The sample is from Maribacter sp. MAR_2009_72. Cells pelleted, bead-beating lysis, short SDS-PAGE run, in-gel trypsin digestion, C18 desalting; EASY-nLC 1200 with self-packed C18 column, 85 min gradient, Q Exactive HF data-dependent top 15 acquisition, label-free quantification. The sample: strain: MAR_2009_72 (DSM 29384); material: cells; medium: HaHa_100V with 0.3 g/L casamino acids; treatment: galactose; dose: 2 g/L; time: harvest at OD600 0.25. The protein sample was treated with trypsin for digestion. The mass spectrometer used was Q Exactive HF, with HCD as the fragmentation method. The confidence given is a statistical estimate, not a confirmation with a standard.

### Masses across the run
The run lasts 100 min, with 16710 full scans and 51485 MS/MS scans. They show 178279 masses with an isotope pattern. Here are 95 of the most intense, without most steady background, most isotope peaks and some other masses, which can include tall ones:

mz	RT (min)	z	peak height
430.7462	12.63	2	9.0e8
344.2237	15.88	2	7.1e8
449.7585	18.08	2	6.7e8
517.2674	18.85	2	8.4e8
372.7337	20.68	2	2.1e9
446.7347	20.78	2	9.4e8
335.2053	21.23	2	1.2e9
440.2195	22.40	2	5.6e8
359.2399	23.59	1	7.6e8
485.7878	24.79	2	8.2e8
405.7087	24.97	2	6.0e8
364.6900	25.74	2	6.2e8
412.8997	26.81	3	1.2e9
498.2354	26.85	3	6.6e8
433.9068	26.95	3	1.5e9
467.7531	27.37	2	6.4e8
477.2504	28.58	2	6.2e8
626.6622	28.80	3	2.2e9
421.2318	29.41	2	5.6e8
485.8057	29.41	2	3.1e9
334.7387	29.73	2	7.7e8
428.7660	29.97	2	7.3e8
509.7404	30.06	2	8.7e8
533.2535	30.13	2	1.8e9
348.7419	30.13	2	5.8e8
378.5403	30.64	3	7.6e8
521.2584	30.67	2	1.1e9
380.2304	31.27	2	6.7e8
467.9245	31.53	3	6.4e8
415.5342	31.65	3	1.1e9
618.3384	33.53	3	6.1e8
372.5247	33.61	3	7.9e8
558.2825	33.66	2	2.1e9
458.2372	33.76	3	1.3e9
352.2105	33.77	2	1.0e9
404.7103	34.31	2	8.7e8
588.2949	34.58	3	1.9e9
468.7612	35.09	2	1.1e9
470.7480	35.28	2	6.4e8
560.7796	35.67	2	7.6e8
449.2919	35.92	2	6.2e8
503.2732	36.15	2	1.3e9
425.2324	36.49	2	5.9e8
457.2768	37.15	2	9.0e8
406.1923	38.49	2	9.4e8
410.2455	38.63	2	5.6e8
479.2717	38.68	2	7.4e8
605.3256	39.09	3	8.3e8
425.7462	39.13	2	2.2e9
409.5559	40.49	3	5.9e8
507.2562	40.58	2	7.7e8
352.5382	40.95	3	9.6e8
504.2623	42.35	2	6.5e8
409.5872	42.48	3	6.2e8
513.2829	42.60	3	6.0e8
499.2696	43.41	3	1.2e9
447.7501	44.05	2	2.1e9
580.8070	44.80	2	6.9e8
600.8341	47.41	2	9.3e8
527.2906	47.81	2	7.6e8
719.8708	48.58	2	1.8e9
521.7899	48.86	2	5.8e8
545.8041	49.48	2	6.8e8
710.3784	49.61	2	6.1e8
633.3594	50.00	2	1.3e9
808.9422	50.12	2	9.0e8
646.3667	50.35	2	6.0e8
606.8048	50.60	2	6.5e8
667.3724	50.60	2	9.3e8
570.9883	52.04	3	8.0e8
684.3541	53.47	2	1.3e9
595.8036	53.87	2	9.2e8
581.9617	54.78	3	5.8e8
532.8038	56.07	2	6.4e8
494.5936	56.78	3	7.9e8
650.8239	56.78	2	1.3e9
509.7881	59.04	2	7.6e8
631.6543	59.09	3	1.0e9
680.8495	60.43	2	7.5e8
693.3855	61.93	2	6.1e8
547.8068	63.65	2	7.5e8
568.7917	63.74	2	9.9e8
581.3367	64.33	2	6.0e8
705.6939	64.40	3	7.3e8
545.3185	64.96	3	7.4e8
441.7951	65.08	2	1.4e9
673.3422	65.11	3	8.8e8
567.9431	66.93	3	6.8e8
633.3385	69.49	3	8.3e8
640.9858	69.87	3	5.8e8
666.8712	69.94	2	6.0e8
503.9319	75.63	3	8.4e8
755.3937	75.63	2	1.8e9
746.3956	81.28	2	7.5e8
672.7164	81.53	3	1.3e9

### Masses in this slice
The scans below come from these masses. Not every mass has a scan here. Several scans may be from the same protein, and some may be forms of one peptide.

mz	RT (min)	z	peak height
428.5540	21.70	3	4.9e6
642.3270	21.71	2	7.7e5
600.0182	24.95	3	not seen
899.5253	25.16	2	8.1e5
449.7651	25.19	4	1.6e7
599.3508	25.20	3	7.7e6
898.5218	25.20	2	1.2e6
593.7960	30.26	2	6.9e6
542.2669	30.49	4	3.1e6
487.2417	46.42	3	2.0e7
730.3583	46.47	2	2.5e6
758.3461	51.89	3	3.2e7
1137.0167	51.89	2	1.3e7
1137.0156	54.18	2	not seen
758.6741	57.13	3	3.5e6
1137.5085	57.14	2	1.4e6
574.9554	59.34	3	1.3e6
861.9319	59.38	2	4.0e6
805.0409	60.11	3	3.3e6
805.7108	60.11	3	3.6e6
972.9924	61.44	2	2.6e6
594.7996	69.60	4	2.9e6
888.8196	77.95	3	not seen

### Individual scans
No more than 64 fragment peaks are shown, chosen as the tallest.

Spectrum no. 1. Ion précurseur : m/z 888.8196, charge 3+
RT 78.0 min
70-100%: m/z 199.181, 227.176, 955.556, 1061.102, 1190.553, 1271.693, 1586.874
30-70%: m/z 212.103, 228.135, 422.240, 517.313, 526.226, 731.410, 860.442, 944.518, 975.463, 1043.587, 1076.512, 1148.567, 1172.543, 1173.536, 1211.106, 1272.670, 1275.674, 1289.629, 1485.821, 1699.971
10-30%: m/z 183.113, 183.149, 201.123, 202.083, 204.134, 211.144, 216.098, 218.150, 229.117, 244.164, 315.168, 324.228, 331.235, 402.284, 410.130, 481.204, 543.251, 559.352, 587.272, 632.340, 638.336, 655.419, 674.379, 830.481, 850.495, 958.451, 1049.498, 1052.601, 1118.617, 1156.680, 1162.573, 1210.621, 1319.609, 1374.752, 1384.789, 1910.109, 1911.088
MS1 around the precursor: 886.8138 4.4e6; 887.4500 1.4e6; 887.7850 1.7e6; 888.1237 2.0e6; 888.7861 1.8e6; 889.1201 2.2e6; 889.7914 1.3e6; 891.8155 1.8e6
Peptide call: GAVSNNPNPIITTIDLVNVVDDRVK with an M+1 precursor - 95%
Fragment matches:
955.556 y17(2+)
1061.102 y19(2+)
199.181 int(II-28)
227.176 int(II)
1271.693 y11
1586.874 y14
944.518 y8
212.103 int(NP)
1043.587 y9
228.135 b3
526.226 b6-17
1699.971 y15
517.313 y4
731.410 y6
1485.821 y13
422.240 int(PNPI)
1156.680 y10
1384.789 y12
1374.752 b14-18
850.495 y15(2+)
402.284 y3
632.340 y5
183.149 int(PI-28)
315.168 b4
211.144 int(PI)
1910.109 y17
1052.601 y19-17(2+)
202.083 int(SN)
830.481 y7
201.123 int(ID-28)
324.228 int(PII)
229.117 int(ID)
543.251 b6

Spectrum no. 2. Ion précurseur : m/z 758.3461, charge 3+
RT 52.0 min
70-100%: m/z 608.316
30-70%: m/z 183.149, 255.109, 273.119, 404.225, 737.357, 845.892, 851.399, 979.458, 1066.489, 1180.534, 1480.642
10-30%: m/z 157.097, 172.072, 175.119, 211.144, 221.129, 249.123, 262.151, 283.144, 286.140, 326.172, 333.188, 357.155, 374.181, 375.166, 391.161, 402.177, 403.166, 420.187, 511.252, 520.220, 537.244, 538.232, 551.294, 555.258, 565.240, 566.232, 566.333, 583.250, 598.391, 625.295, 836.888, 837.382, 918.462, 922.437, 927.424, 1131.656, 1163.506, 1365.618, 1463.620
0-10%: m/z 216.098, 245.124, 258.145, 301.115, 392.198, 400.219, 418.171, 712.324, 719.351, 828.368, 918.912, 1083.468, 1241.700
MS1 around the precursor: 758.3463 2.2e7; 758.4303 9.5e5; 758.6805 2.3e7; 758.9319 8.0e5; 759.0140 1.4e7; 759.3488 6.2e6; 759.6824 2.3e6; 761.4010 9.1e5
Peptide call: GNTFYPIDGQNSGANEGFAASR - 99%
Fragment matches:
608.316 y6
979.458 y10
845.892 y17(2+)
851.399 y8
255.109 b3-18
404.225 y4
1066.489 y11
273.119 b3
183.149 int(PI-28)
1180.534 y12
737.357 y7
1480.642 y15
326.172 int(PID)
333.188 y3
402.177 b4-18
565.240 b5-18
837.382 y17-17(2+)
922.437 y9
286.140 int(IDG)
262.151 y2
551.294 y5
1365.618 y14
172.072 b2
511.252 int(PIDGQ)
175.119 y1
211.144 int(PI)
583.250 b5
927.424 y18(2+)
420.187 b4
1163.506 y12-17
836.888 y17-18(2+)
555.258 a5
221.129 int(TF-28)
625.295 int(PIDGQN)
1463.620 y15-17
249.123 int(TF)
301.115 int(DGQ)
216.098 int(NT)
719.351 y7-18
918.912 y18-17(2+)
245.124 a3

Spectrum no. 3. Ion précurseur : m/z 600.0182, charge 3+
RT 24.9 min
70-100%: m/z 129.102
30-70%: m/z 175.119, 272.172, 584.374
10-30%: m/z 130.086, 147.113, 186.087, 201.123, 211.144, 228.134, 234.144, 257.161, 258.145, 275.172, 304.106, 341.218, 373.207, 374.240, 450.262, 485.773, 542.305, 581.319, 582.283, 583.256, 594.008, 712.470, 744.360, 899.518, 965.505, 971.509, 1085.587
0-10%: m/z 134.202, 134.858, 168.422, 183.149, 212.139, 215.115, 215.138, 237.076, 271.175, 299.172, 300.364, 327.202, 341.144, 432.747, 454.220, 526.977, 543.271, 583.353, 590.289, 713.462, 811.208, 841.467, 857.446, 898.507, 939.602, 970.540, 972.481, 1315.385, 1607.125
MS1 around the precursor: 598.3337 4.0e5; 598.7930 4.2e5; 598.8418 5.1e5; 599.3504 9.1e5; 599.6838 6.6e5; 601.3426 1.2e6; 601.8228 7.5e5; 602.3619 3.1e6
Peptide call: KTNQGTNINLKPIVQK with an M+2 precursor - 95%
Fragment matches:
129.102 y1-18
584.374 y5
147.113 y1
374.240 y3
744.360 b7
341.218 int(INL)
275.172 y2
258.145 y2-17
130.086 y1-17
257.161 y2-18
712.470 y6
939.602 y8
857.446 b8
212.139 b2-18

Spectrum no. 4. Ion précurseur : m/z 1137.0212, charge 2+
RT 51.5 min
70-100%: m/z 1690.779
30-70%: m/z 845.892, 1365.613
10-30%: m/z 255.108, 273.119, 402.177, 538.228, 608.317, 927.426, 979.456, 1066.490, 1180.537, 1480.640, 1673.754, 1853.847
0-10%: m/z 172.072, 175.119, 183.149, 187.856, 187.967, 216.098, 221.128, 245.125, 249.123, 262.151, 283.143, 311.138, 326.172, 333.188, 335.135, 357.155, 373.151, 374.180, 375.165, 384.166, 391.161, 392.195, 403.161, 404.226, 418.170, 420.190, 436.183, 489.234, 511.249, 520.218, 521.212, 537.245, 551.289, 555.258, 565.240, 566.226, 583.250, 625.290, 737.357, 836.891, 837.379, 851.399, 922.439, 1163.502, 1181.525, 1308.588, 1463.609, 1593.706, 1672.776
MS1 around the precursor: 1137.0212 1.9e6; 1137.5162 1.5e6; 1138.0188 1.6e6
Same neutral mass as scan 2, in a different charge state and at about the same time. Shared peaks include that scan's y9, y10, y11, y12, y14, y15, y17(2+) and y18(2+).
Peptide call: GNTFYPIDGQNSGANEGFAASR - 90%
Fragment matches:
1690.779 y17
1365.613 y14
845.892 y17(2+)
1480.640 y15
402.177 b4-18
273.119 b3
1066.490 y11
927.426 y18(2+)
1180.537 y12
255.108 b3-18
608.317 y6
979.456 y10
1853.847 y18
1673.754 y17-17
565.240 b5-18
851.399 y8
404.226 y4
420.190 b4
326.172 int(PID)
837.379 y17-17(2+)
333.188 y3
392.195 a4
583.250 b5
566.226 b5-17
262.151 y2
1672.776 y17-18
1593.706 y16
836.891 y17-18(2+)
555.258 a5
403.161 b4-17
922.439 y9
737.357 y7
175.119 y1
511.249 int(PIDGQ)
489.234 int(YPID)
1308.588 y13
172.072 b2
249.123 int(TF)
283.143 int(FY-28)
625.290 int(PIDGQN)
551.289 y5
1463.609 y15-17
221.128 int(TF-28)
1163.502 y12-17
245.125 a3
311.138 int(FY)
216.098 int(NT)

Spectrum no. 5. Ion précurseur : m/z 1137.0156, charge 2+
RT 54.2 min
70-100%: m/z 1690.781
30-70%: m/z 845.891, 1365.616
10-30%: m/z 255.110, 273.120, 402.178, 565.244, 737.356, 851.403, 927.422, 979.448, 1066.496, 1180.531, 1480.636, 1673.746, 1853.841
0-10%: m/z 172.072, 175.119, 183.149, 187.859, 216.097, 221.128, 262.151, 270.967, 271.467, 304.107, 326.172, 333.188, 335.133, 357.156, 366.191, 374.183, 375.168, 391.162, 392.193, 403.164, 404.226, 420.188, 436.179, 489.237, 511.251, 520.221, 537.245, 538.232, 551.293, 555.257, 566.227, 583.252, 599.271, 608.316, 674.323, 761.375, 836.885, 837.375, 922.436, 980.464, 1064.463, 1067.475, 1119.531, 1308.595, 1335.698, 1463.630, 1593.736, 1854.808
Same neutral mass as scan 2, in a different charge state, but 2 min later. The peaks in common include scan 2's y8, y9, y11, y12, y14, y15, y17(2+) and y18(2+).
Peptide call: GNTFYPIDGQNSGANEGFAASR - 99%
Fragment matches:
1690.781 y17
1365.616 y14
845.891 y17(2+)
1480.636 y15
927.422 y18(2+)
273.120 b3
402.178 b4-18
1180.531 y12
255.110 b3-18
1066.496 y11
737.356 y7
1853.841 y18
851.403 y8
565.244 b5-18
1673.746 y17-17
608.316 y6
262.151 y2
333.188 y3
420.188 b4
566.227 b5-17
392.193 a4
175.119 y1
404.226 y4
583.252 b5
551.293 y5
836.885 y17-18(2+)
326.172 int(PID)
1593.736 y16
837.375 y17-17(2+)
172.072 b2
555.257 a5
403.164 b4-17
489.237 int(YPID)
1308.595 y13
1463.630 y15-17
922.436 y9
216.097 int(NT)
511.251 int(PIDGQ)

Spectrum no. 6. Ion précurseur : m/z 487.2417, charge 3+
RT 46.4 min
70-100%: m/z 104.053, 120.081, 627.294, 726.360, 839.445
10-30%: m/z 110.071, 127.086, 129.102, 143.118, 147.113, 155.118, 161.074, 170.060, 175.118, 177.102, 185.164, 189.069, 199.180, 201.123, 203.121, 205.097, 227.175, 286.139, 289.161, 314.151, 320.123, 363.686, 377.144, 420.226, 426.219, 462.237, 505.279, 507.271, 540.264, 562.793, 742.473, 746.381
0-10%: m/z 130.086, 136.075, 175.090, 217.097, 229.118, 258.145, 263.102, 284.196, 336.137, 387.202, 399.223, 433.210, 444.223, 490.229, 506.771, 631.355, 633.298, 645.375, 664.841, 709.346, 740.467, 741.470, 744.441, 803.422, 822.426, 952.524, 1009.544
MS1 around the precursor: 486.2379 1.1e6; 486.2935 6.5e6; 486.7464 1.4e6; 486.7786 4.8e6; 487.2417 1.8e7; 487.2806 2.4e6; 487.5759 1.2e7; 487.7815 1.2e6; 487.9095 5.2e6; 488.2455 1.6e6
Peptide call: MGFDGIIVSNHGGR - 99%
Fragment matches:
120.081 F immonium
839.445 y8
726.360 y7
104.053 M immonium
627.294 y6
199.180 int(II-28)
286.139 int(DGI)
189.069 b2
320.123 int(GFD)
420.226 y8(2+)
363.686 y7(2+)
505.279 y10(2+)
205.097 y4-17(2+)
540.264 y5
377.144 int(GFDG)
110.071 H immonium
175.118 y1
227.175 int(II)
289.161 y3
314.151 y6(2+)
426.219 y4
562.793 y11(2+)
161.074 a2
263.102 int(FD)
822.426 y8-17
952.524 y9
433.210 int(FDGI)
664.841 y13(2+)
284.196 int(GII)
1009.544 y10
336.137 b3
399.223 int(DGII)

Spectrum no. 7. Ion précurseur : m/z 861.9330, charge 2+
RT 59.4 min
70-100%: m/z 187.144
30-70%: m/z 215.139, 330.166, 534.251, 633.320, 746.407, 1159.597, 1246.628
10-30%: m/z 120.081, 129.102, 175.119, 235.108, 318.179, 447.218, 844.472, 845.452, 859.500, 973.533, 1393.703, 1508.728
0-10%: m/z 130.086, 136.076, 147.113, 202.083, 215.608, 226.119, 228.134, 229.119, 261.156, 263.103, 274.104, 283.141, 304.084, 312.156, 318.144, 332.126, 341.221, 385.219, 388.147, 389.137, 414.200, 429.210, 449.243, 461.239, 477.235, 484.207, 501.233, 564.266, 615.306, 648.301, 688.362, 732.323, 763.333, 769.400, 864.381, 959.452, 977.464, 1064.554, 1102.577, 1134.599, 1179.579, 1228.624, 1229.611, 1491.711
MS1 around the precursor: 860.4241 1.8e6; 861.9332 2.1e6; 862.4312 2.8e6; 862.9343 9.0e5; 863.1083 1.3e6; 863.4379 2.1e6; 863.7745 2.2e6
Peptide call: TLDFSGENIIVSEGNK - 99%
Fragment matches:
187.144 a2
534.251 y5
330.166 b3
633.320 y6
746.407 y7
1246.628 y12
215.139 b2
1159.597 y11
1508.728 y14
973.533 y9
129.102 y1-18
318.179 y3
1393.703 y13
235.108 int(FS)
120.081 F immonium
447.218 y4
859.500 y8
147.113 y1
263.103 int(DF)
1102.577 y10
977.464 b9
414.200 int(GENI)
449.243 a4
130.086 y1-17
388.147 int(SGEN)
229.119 int(LD)
261.156 y2
312.156 b3-18
477.235 b4
274.104 int(SGE)
1229.611 y12-17
1491.711 y14-17
429.210 y4-18
564.266 b5
341.221 int(NII)
864.381 b8
228.134 int(NI)
959.452 b9-18
732.323 b7-18
1228.624 y12-18
615.306 y6-18

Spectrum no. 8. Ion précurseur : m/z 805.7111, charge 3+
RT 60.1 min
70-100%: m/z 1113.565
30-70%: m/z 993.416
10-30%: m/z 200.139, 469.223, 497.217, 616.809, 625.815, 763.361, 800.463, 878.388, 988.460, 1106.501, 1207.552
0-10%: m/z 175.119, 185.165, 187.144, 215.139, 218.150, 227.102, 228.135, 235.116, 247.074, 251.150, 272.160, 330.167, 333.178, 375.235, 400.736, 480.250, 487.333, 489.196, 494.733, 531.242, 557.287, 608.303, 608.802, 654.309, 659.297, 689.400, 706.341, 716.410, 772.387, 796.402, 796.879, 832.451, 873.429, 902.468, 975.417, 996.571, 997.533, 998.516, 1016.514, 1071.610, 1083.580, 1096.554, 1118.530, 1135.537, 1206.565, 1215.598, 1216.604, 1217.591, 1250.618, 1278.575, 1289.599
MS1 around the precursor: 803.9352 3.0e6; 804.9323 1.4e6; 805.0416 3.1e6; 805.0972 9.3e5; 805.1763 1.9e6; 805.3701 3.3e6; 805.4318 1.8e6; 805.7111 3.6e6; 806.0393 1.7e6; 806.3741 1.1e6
Peptide call: SGKEEQLTDFATLDDGPEFDAK with an M+2 precursor - 99%
Fragment matches:
993.416 y9
497.217 y9(2+)
763.361 y7
878.388 y8
1207.552 y11
988.460 b9
200.139 y2-18
1106.501 y10
706.341 y6
659.297 b6
218.150 y2
772.387 b7
333.178 y3
1289.599 b12-18
480.250 y4
494.733 b9(2+)
1206.565 b11
1135.537 b10
975.417 y9-18
873.429 b8
1278.575 y12
531.242 b5
654.309 b12(2+)
489.196 int(PEFD)
330.167 int(LTD)

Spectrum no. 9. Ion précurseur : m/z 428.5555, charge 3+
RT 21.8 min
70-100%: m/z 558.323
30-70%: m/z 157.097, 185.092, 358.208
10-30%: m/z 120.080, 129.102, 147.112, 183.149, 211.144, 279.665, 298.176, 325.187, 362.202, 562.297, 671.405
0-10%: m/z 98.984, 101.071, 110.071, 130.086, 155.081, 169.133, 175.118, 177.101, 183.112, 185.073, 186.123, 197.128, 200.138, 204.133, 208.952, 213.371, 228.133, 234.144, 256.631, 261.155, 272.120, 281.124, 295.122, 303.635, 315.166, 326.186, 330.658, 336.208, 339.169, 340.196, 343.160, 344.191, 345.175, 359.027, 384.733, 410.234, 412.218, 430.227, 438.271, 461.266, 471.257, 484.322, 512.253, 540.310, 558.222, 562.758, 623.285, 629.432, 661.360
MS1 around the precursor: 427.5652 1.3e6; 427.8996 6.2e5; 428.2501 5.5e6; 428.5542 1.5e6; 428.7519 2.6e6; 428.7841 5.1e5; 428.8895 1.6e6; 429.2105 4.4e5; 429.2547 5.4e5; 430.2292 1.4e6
Peptide call: GVHSNQVGFPGGK - 99%
Fragment matches:
157.097 b2
358.208 y4
129.102 a2
562.297 y6
120.080 F immonium
147.112 y1
623.285 b6
130.086 y1-17
110.071 H immonium
261.155 y3
204.133 y2
101.071 Q immonium
512.253 b10(2+)
340.196 y4-18
661.360 y7
186.123 y2-18
303.635 b6-17(2+)
Likely also present: SPLPVQSK/2 at m/z 428.25, with b2 185.092, y2 234.144, b3 298.176, y3 362.202, y5 558.323, y6 671.405

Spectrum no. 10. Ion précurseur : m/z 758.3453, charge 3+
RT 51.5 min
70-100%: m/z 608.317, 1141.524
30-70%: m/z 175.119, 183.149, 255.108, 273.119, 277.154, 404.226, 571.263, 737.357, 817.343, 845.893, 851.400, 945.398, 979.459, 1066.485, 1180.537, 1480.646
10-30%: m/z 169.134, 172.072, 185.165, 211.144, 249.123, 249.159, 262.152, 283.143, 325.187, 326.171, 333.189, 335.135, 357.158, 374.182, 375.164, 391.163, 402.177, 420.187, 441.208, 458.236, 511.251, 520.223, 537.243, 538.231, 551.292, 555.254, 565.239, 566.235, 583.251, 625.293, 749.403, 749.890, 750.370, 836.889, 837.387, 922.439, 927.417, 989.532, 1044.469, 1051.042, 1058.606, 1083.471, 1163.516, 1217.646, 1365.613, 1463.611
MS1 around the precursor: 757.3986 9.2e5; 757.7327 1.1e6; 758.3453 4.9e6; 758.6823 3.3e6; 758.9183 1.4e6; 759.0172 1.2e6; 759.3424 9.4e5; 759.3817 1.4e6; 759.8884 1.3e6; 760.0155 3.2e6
Same precursor as scan 2. The peaks in common include that scan's y9, y10, y11, y12, y14, y15, y17(2+) and y18(2+).
Peptide call: GNTFYPIDGQNSGANEGFAASR - 99%
Fragment matches:
608.317 y6
979.459 y10
845.893 y17(2+)
851.400 y8
1066.485 y11
255.108 b3-18
183.149 int(PI-28)
404.226 y4
737.357 y7
175.119 y1
1180.537 y12
273.119 b3
1480.646 y15
837.387 y17-17(2+)
326.171 int(PID)
402.177 b4-18
565.239 b5-18
333.189 y3
922.439 y9
262.152 y2
551.292 y5
172.072 b2
1365.613 y14
511.251 int(PIDGQ)
836.889 y17-18(2+)
927.417 y18(2+)
583.251 b5
625.293 int(PIDGQN)
249.123 int(TF)
555.254 a5
211.144 int(PI)
420.187 b4
1163.516 y12-17
1463.611 y15-17

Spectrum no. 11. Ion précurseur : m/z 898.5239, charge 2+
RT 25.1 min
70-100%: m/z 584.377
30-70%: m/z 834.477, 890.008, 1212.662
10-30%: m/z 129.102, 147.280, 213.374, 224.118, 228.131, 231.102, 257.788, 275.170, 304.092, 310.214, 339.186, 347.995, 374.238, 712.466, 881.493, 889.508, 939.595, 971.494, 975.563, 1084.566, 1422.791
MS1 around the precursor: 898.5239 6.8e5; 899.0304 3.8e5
Peptide call: KTNQGTNINLKPIVQK - 90%
Fragment matches:
584.377 y5
890.008 precursor-17(2+)
834.477 y15(2+)
1212.662 b11
1084.566 b10
889.508 precursor-18(2+)
374.238 y3
939.595 y8
275.170 y2
129.102 y1-18
1422.791 b13
712.466 y6
971.494 b9

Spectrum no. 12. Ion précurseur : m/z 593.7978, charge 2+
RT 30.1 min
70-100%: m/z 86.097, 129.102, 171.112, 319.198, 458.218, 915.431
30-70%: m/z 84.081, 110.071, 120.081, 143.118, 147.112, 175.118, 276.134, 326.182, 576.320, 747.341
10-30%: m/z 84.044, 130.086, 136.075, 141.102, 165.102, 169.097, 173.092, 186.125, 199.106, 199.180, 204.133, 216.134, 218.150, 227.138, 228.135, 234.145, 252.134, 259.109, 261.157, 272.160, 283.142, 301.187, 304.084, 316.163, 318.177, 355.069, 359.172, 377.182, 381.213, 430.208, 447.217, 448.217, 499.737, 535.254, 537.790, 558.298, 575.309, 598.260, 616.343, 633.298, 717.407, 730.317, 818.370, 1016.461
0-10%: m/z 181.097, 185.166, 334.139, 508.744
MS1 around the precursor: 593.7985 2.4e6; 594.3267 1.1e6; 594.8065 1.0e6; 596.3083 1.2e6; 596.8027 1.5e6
Peptide call: VATPANWENGK - 99%
Fragment matches:
129.102 y1-18
171.112 b2
458.218 y8(2+)
915.431 y8
147.112 y1
143.118 a2
84.081 K-17 immonium
747.341 y6
818.370 y7
272.160 b3
499.737 y9-18(2+)
84.044 E-18 immonium
318.177 y3
130.086 y1-17
535.254 y10-18(2+)
447.217 y4
204.133 y2
598.260 int(PANWE)
283.142 int(PAN)
633.298 y5
730.317 y6-17
186.125 y2-18
508.744 y9(2+)

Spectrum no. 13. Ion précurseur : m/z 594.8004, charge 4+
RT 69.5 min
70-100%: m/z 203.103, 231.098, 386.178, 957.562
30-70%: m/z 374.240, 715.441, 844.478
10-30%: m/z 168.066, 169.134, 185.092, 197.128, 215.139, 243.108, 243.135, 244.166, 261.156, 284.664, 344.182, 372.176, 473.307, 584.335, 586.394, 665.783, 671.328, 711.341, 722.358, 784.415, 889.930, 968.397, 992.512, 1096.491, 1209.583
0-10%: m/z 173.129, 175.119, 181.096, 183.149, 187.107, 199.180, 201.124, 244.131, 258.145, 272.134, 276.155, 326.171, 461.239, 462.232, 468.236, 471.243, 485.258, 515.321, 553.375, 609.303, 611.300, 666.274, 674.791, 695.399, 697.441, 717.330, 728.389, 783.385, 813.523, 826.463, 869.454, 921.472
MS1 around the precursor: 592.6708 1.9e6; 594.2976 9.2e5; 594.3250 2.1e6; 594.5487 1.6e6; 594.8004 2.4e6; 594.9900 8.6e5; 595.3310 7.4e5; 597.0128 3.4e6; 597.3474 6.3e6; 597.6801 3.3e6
Peptide call: DRNPLDVNQIIKDDEFWEK with an M+2 precursor - 98%
Fragment matches:
386.178 b3
711.341 b6
1096.491 y8
889.930 y14(2+)
1209.583 y9
968.397 y7
276.155 y2
258.145 y2-18
462.232 y3
609.303 y4
272.134 b2

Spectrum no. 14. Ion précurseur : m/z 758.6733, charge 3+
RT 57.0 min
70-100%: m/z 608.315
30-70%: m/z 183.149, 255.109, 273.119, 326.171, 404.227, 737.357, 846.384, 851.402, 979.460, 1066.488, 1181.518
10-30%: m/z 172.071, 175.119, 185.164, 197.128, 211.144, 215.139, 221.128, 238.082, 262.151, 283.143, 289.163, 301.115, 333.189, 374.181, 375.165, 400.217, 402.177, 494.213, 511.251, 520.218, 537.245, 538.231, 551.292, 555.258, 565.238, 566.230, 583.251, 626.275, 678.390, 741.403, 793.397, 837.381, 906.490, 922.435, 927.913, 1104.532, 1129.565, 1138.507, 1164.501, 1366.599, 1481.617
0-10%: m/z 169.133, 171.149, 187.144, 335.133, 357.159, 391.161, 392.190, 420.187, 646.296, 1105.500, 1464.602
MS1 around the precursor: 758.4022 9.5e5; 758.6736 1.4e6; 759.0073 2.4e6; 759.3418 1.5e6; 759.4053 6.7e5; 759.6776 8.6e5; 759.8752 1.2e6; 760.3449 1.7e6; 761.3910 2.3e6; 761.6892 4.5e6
Against scan 4, the neutral mass is about 0.97 Da heavier. Shared peaks include scan 4's y4, y5, y6, y7, y8, y9, y10 and y11. Moved by the same mass, divided by the ion's charge: that scan's y12 to 1181.518, y14 to 1366.599, y15 to 1481.617, y17(2+) to 846.384, y18(2+) to 927.913.
Peptide call: GNTFYPIDGQN[+0.9840]SGANEGFAASR - 98%
Fragment matches:
608.315 y6
1181.518 y12
846.384 y17(2+)
851.402 y8
979.460 y10
1066.488 y11
183.149 int(PI-28)
404.227 y4
255.109 b3-18
326.171 int(PID)
273.119 b3
737.357 y7
1481.617 y15
402.177 b4-18
175.119 y1
565.238 b5-18
333.189 y3
262.151 y2
1366.599 y14
172.071 b2
211.144 int(PI)
511.251 int(PIDGQ)
583.251 b5
626.275 int(PIDGQN[+0.9840])
566.230 b5-17
837.381 y17-18(2+)
555.258 a5
301.115 int(DGQ)
551.292 y5
922.435 y9
927.913 y18(2+)
1164.501 y12-17
392.190 a4
420.187 b4
1464.602 y15-17

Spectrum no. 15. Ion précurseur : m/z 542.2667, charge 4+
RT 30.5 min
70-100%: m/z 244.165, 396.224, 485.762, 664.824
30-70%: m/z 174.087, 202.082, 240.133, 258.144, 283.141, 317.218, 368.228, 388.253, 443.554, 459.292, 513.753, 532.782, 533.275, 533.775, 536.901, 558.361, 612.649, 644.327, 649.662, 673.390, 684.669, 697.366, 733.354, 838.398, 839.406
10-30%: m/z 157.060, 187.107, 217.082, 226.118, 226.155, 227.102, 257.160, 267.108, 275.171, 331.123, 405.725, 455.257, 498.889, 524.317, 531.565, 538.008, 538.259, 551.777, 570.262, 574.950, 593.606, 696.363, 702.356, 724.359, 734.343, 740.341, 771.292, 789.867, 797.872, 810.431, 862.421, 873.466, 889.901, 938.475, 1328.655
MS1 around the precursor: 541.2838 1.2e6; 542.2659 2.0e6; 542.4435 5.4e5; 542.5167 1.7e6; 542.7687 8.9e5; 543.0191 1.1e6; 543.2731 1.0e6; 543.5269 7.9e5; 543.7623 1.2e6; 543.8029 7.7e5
Peptide call: NSELKEHPEYEHDVALQK - 99%
Fragment matches:
664.824 y11(2+)
443.554 y11(3+)
459.292 y4
673.390 y6
536.901 b13(3+)
838.398 b7
258.144 y2-17
612.649 y15(3+)
202.082 b2
558.361 y5
684.669 y17(3+)
174.087 a2
513.753 y17(4+)
388.253 y3
733.354 y12(2+)
405.725 y7(2+)
257.160 y2-18
724.359 y12-18(2+)
574.950 y14(3+)
275.171 y2
771.292 int(PEYEHD)
889.901 b15(2+)
227.102 int(PE)
267.108 int(EH)
538.008 precursor-17(4+)
331.123 b3
217.082 int(SE)
551.777 y9(2+)
538.259 precursor-17(4+) 13C
1328.655 y11
593.606 b15(3+)
797.872 y13(2+)

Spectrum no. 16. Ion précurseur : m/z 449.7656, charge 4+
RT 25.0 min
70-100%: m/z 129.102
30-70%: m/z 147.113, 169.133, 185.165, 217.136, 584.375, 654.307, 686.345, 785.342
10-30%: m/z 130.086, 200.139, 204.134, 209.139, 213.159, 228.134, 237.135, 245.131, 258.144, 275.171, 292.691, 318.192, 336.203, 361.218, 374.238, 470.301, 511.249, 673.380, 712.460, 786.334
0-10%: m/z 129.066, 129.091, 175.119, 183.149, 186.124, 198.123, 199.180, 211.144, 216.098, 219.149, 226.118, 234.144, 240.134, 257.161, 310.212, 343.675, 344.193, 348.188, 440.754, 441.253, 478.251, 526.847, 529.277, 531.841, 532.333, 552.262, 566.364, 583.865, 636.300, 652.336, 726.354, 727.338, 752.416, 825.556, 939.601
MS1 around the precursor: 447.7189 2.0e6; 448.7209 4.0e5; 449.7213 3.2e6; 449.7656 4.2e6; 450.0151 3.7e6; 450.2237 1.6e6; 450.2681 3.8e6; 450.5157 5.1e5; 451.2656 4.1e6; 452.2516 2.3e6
The same neutral mass as scan 11, at another charge and at about the same time. The peaks in common include scan 11's y2, y3, y5, y6 and y8.
Peptide call: KTNQGTNINLKPIVQK - 99%
Fragment matches:
129.102 y1-18
584.375 y5
147.113 y1
130.086 y1-17
470.301 y8(2+)
374.238 y3
258.144 y2-17
712.460 y6
292.691 y5(2+)
275.171 y2
939.601 y8
257.161 y2-18
726.354 b7-18
526.847 y9(2+)
344.193 b3
310.212 int(PIV)
583.865 y10(2+)
825.556 y7
727.338 b7-17
529.277 b5

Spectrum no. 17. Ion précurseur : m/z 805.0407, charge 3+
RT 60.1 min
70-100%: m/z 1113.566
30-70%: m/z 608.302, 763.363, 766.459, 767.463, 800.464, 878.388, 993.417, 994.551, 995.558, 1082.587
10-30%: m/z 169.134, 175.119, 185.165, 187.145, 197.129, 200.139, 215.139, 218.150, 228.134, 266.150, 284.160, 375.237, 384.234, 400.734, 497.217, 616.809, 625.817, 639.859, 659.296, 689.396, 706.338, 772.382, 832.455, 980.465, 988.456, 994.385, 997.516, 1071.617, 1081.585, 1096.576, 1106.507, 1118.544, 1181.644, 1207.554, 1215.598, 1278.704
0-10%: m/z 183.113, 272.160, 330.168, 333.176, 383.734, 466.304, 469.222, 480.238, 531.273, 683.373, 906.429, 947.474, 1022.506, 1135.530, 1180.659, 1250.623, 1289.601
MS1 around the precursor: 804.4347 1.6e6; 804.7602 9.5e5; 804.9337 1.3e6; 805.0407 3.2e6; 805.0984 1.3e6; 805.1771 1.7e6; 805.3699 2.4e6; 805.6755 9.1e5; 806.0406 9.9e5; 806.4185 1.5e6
Peptide call: SGKEEQLTDFATLDDGPEFDAK - 99%
Fragment matches:
993.417 y9
763.363 y7
878.388 y8
200.139 y2-18
1106.507 y10
988.456 b9
1207.554 y11
497.217 y9(2+)
659.296 b6
706.338 y6
772.382 b7
218.150 y2
480.238 y4
333.176 y3
330.168 int(LTD)
1289.601 b12-18
1135.530 b10

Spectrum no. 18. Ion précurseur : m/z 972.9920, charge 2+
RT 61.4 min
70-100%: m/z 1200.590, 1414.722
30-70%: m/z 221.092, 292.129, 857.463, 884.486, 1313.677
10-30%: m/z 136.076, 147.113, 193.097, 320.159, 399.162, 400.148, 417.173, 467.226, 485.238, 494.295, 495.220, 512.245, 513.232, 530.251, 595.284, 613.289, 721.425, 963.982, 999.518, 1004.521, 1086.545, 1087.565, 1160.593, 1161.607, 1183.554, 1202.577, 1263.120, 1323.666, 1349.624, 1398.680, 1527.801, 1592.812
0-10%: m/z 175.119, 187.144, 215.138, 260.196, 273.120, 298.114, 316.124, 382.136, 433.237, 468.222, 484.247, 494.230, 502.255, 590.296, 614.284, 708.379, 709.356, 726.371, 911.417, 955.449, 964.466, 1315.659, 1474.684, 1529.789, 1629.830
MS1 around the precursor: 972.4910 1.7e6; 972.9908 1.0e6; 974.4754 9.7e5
Peptide call: GSGNTITINSDYGGISFIK with an M+1 precursor - 99%
Fragment matches:
1414.722 y13
1200.590 y11
1313.677 y12
221.092 int(YG)
884.486 y8
512.245 b6-18
1086.545 y10
494.295 y4
399.162 b5-18
721.425 y7
513.232 b6-17
1527.801 y14
136.076 Y immonium
147.113 y1
193.097 int(YG-28)
999.518 y9
417.173 b5
613.289 b7-18
963.982 precursor-17(2+)
1183.554 y11-17
400.148 b5-17
530.251 b6
614.284 b7-17
215.138 int(TI)
260.196 y2
726.371 b8-18
316.124 b4
298.114 b4-18
273.120 int(GNT)
187.144 int(TI-28)

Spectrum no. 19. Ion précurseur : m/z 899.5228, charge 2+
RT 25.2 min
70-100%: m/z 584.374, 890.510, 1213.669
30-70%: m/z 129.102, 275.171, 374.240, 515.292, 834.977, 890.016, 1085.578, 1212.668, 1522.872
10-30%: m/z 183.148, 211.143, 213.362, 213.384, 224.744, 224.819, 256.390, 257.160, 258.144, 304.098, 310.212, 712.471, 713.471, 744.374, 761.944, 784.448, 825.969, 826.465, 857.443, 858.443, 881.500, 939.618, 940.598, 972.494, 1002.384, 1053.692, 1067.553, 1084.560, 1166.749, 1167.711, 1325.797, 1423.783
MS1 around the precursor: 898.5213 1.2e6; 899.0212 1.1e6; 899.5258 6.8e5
Peptide call: KTNQGTNIN[+0.9840]LKPIVQK with an M+1 precursor - 80%; else KTNQGTN[+0.9840]INLKPIVQK with an M+1 precursor - 10%
Fragment matches (top candidate):
584.374 y5
1213.669 b11
890.510 precursor-17(2+)
890.016 precursor-18(2+)
374.240 y3
834.977 y15(2+)
1085.578 b10
129.102 y1-18
275.171 y2
1522.872 b14
1325.797 y12
940.598 y8
258.144 y2-17
1423.783 b13
713.471 y6 13C
1067.553 b10-18
826.465 y15-17(2+)
972.494 b9
784.448 y14(2+)
744.374 b7
712.471 y6
825.969 b15(2+)
858.443 b8 13C
310.212 int(PIV)
1053.692 y9
1167.711 y10
761.944 b14(2+)
857.443 b8

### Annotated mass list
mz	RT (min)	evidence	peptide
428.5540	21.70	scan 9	GVHSNQVGFPGGK
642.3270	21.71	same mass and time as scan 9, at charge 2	GVHSNQVGFPGGK
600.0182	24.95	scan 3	KTNQGTNINLKPIVQK with an M+2 precursor
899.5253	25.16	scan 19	KTNQGTNIN[+0.9840]LKPIVQK with an M+1 precursor (uncertain)
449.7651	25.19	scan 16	KTNQGTNINLKPIVQK
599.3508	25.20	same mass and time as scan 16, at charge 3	KTNQGTNINLKPIVQK
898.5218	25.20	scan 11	KTNQGTNINLKPIVQK
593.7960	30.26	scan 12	VATPANWENGK
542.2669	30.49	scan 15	NSELKEHPEYEHDVALQK
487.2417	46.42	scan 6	MGFDGIIVSNHGGR
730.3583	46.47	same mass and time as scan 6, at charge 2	MGFDGIIVSNHGGR
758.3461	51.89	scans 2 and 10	GNTFYPIDGQNSGANEGFAASR
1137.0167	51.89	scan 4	GNTFYPIDGQNSGANEGFAASR
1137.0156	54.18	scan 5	GNTFYPIDGQNSGANEGFAASR
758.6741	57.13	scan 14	GNTFYPIDGQN[+0.9840]SGANEGFAASR
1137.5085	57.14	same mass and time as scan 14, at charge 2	GNTFYPIDGQN[+0.9840]SGANEGFAASR
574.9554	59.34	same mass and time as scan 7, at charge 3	TLDFSGENIIVSEGNK
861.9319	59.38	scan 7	TLDFSGENIIVSEGNK
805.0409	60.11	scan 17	SGKEEQLTDFATLDDGPEFDAK
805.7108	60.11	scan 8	SGKEEQLTDFATLDDGPEFDAK with an M+2 precursor
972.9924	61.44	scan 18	GSGNTITINSDYGGISFIK with an M+1 precursor
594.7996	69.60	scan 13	DRNPLDVNQIIKDDEFWEK with an M+2 precursor
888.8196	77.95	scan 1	GAVSNNPNPIITTIDLVNVVDDRVK with an M+1 precursor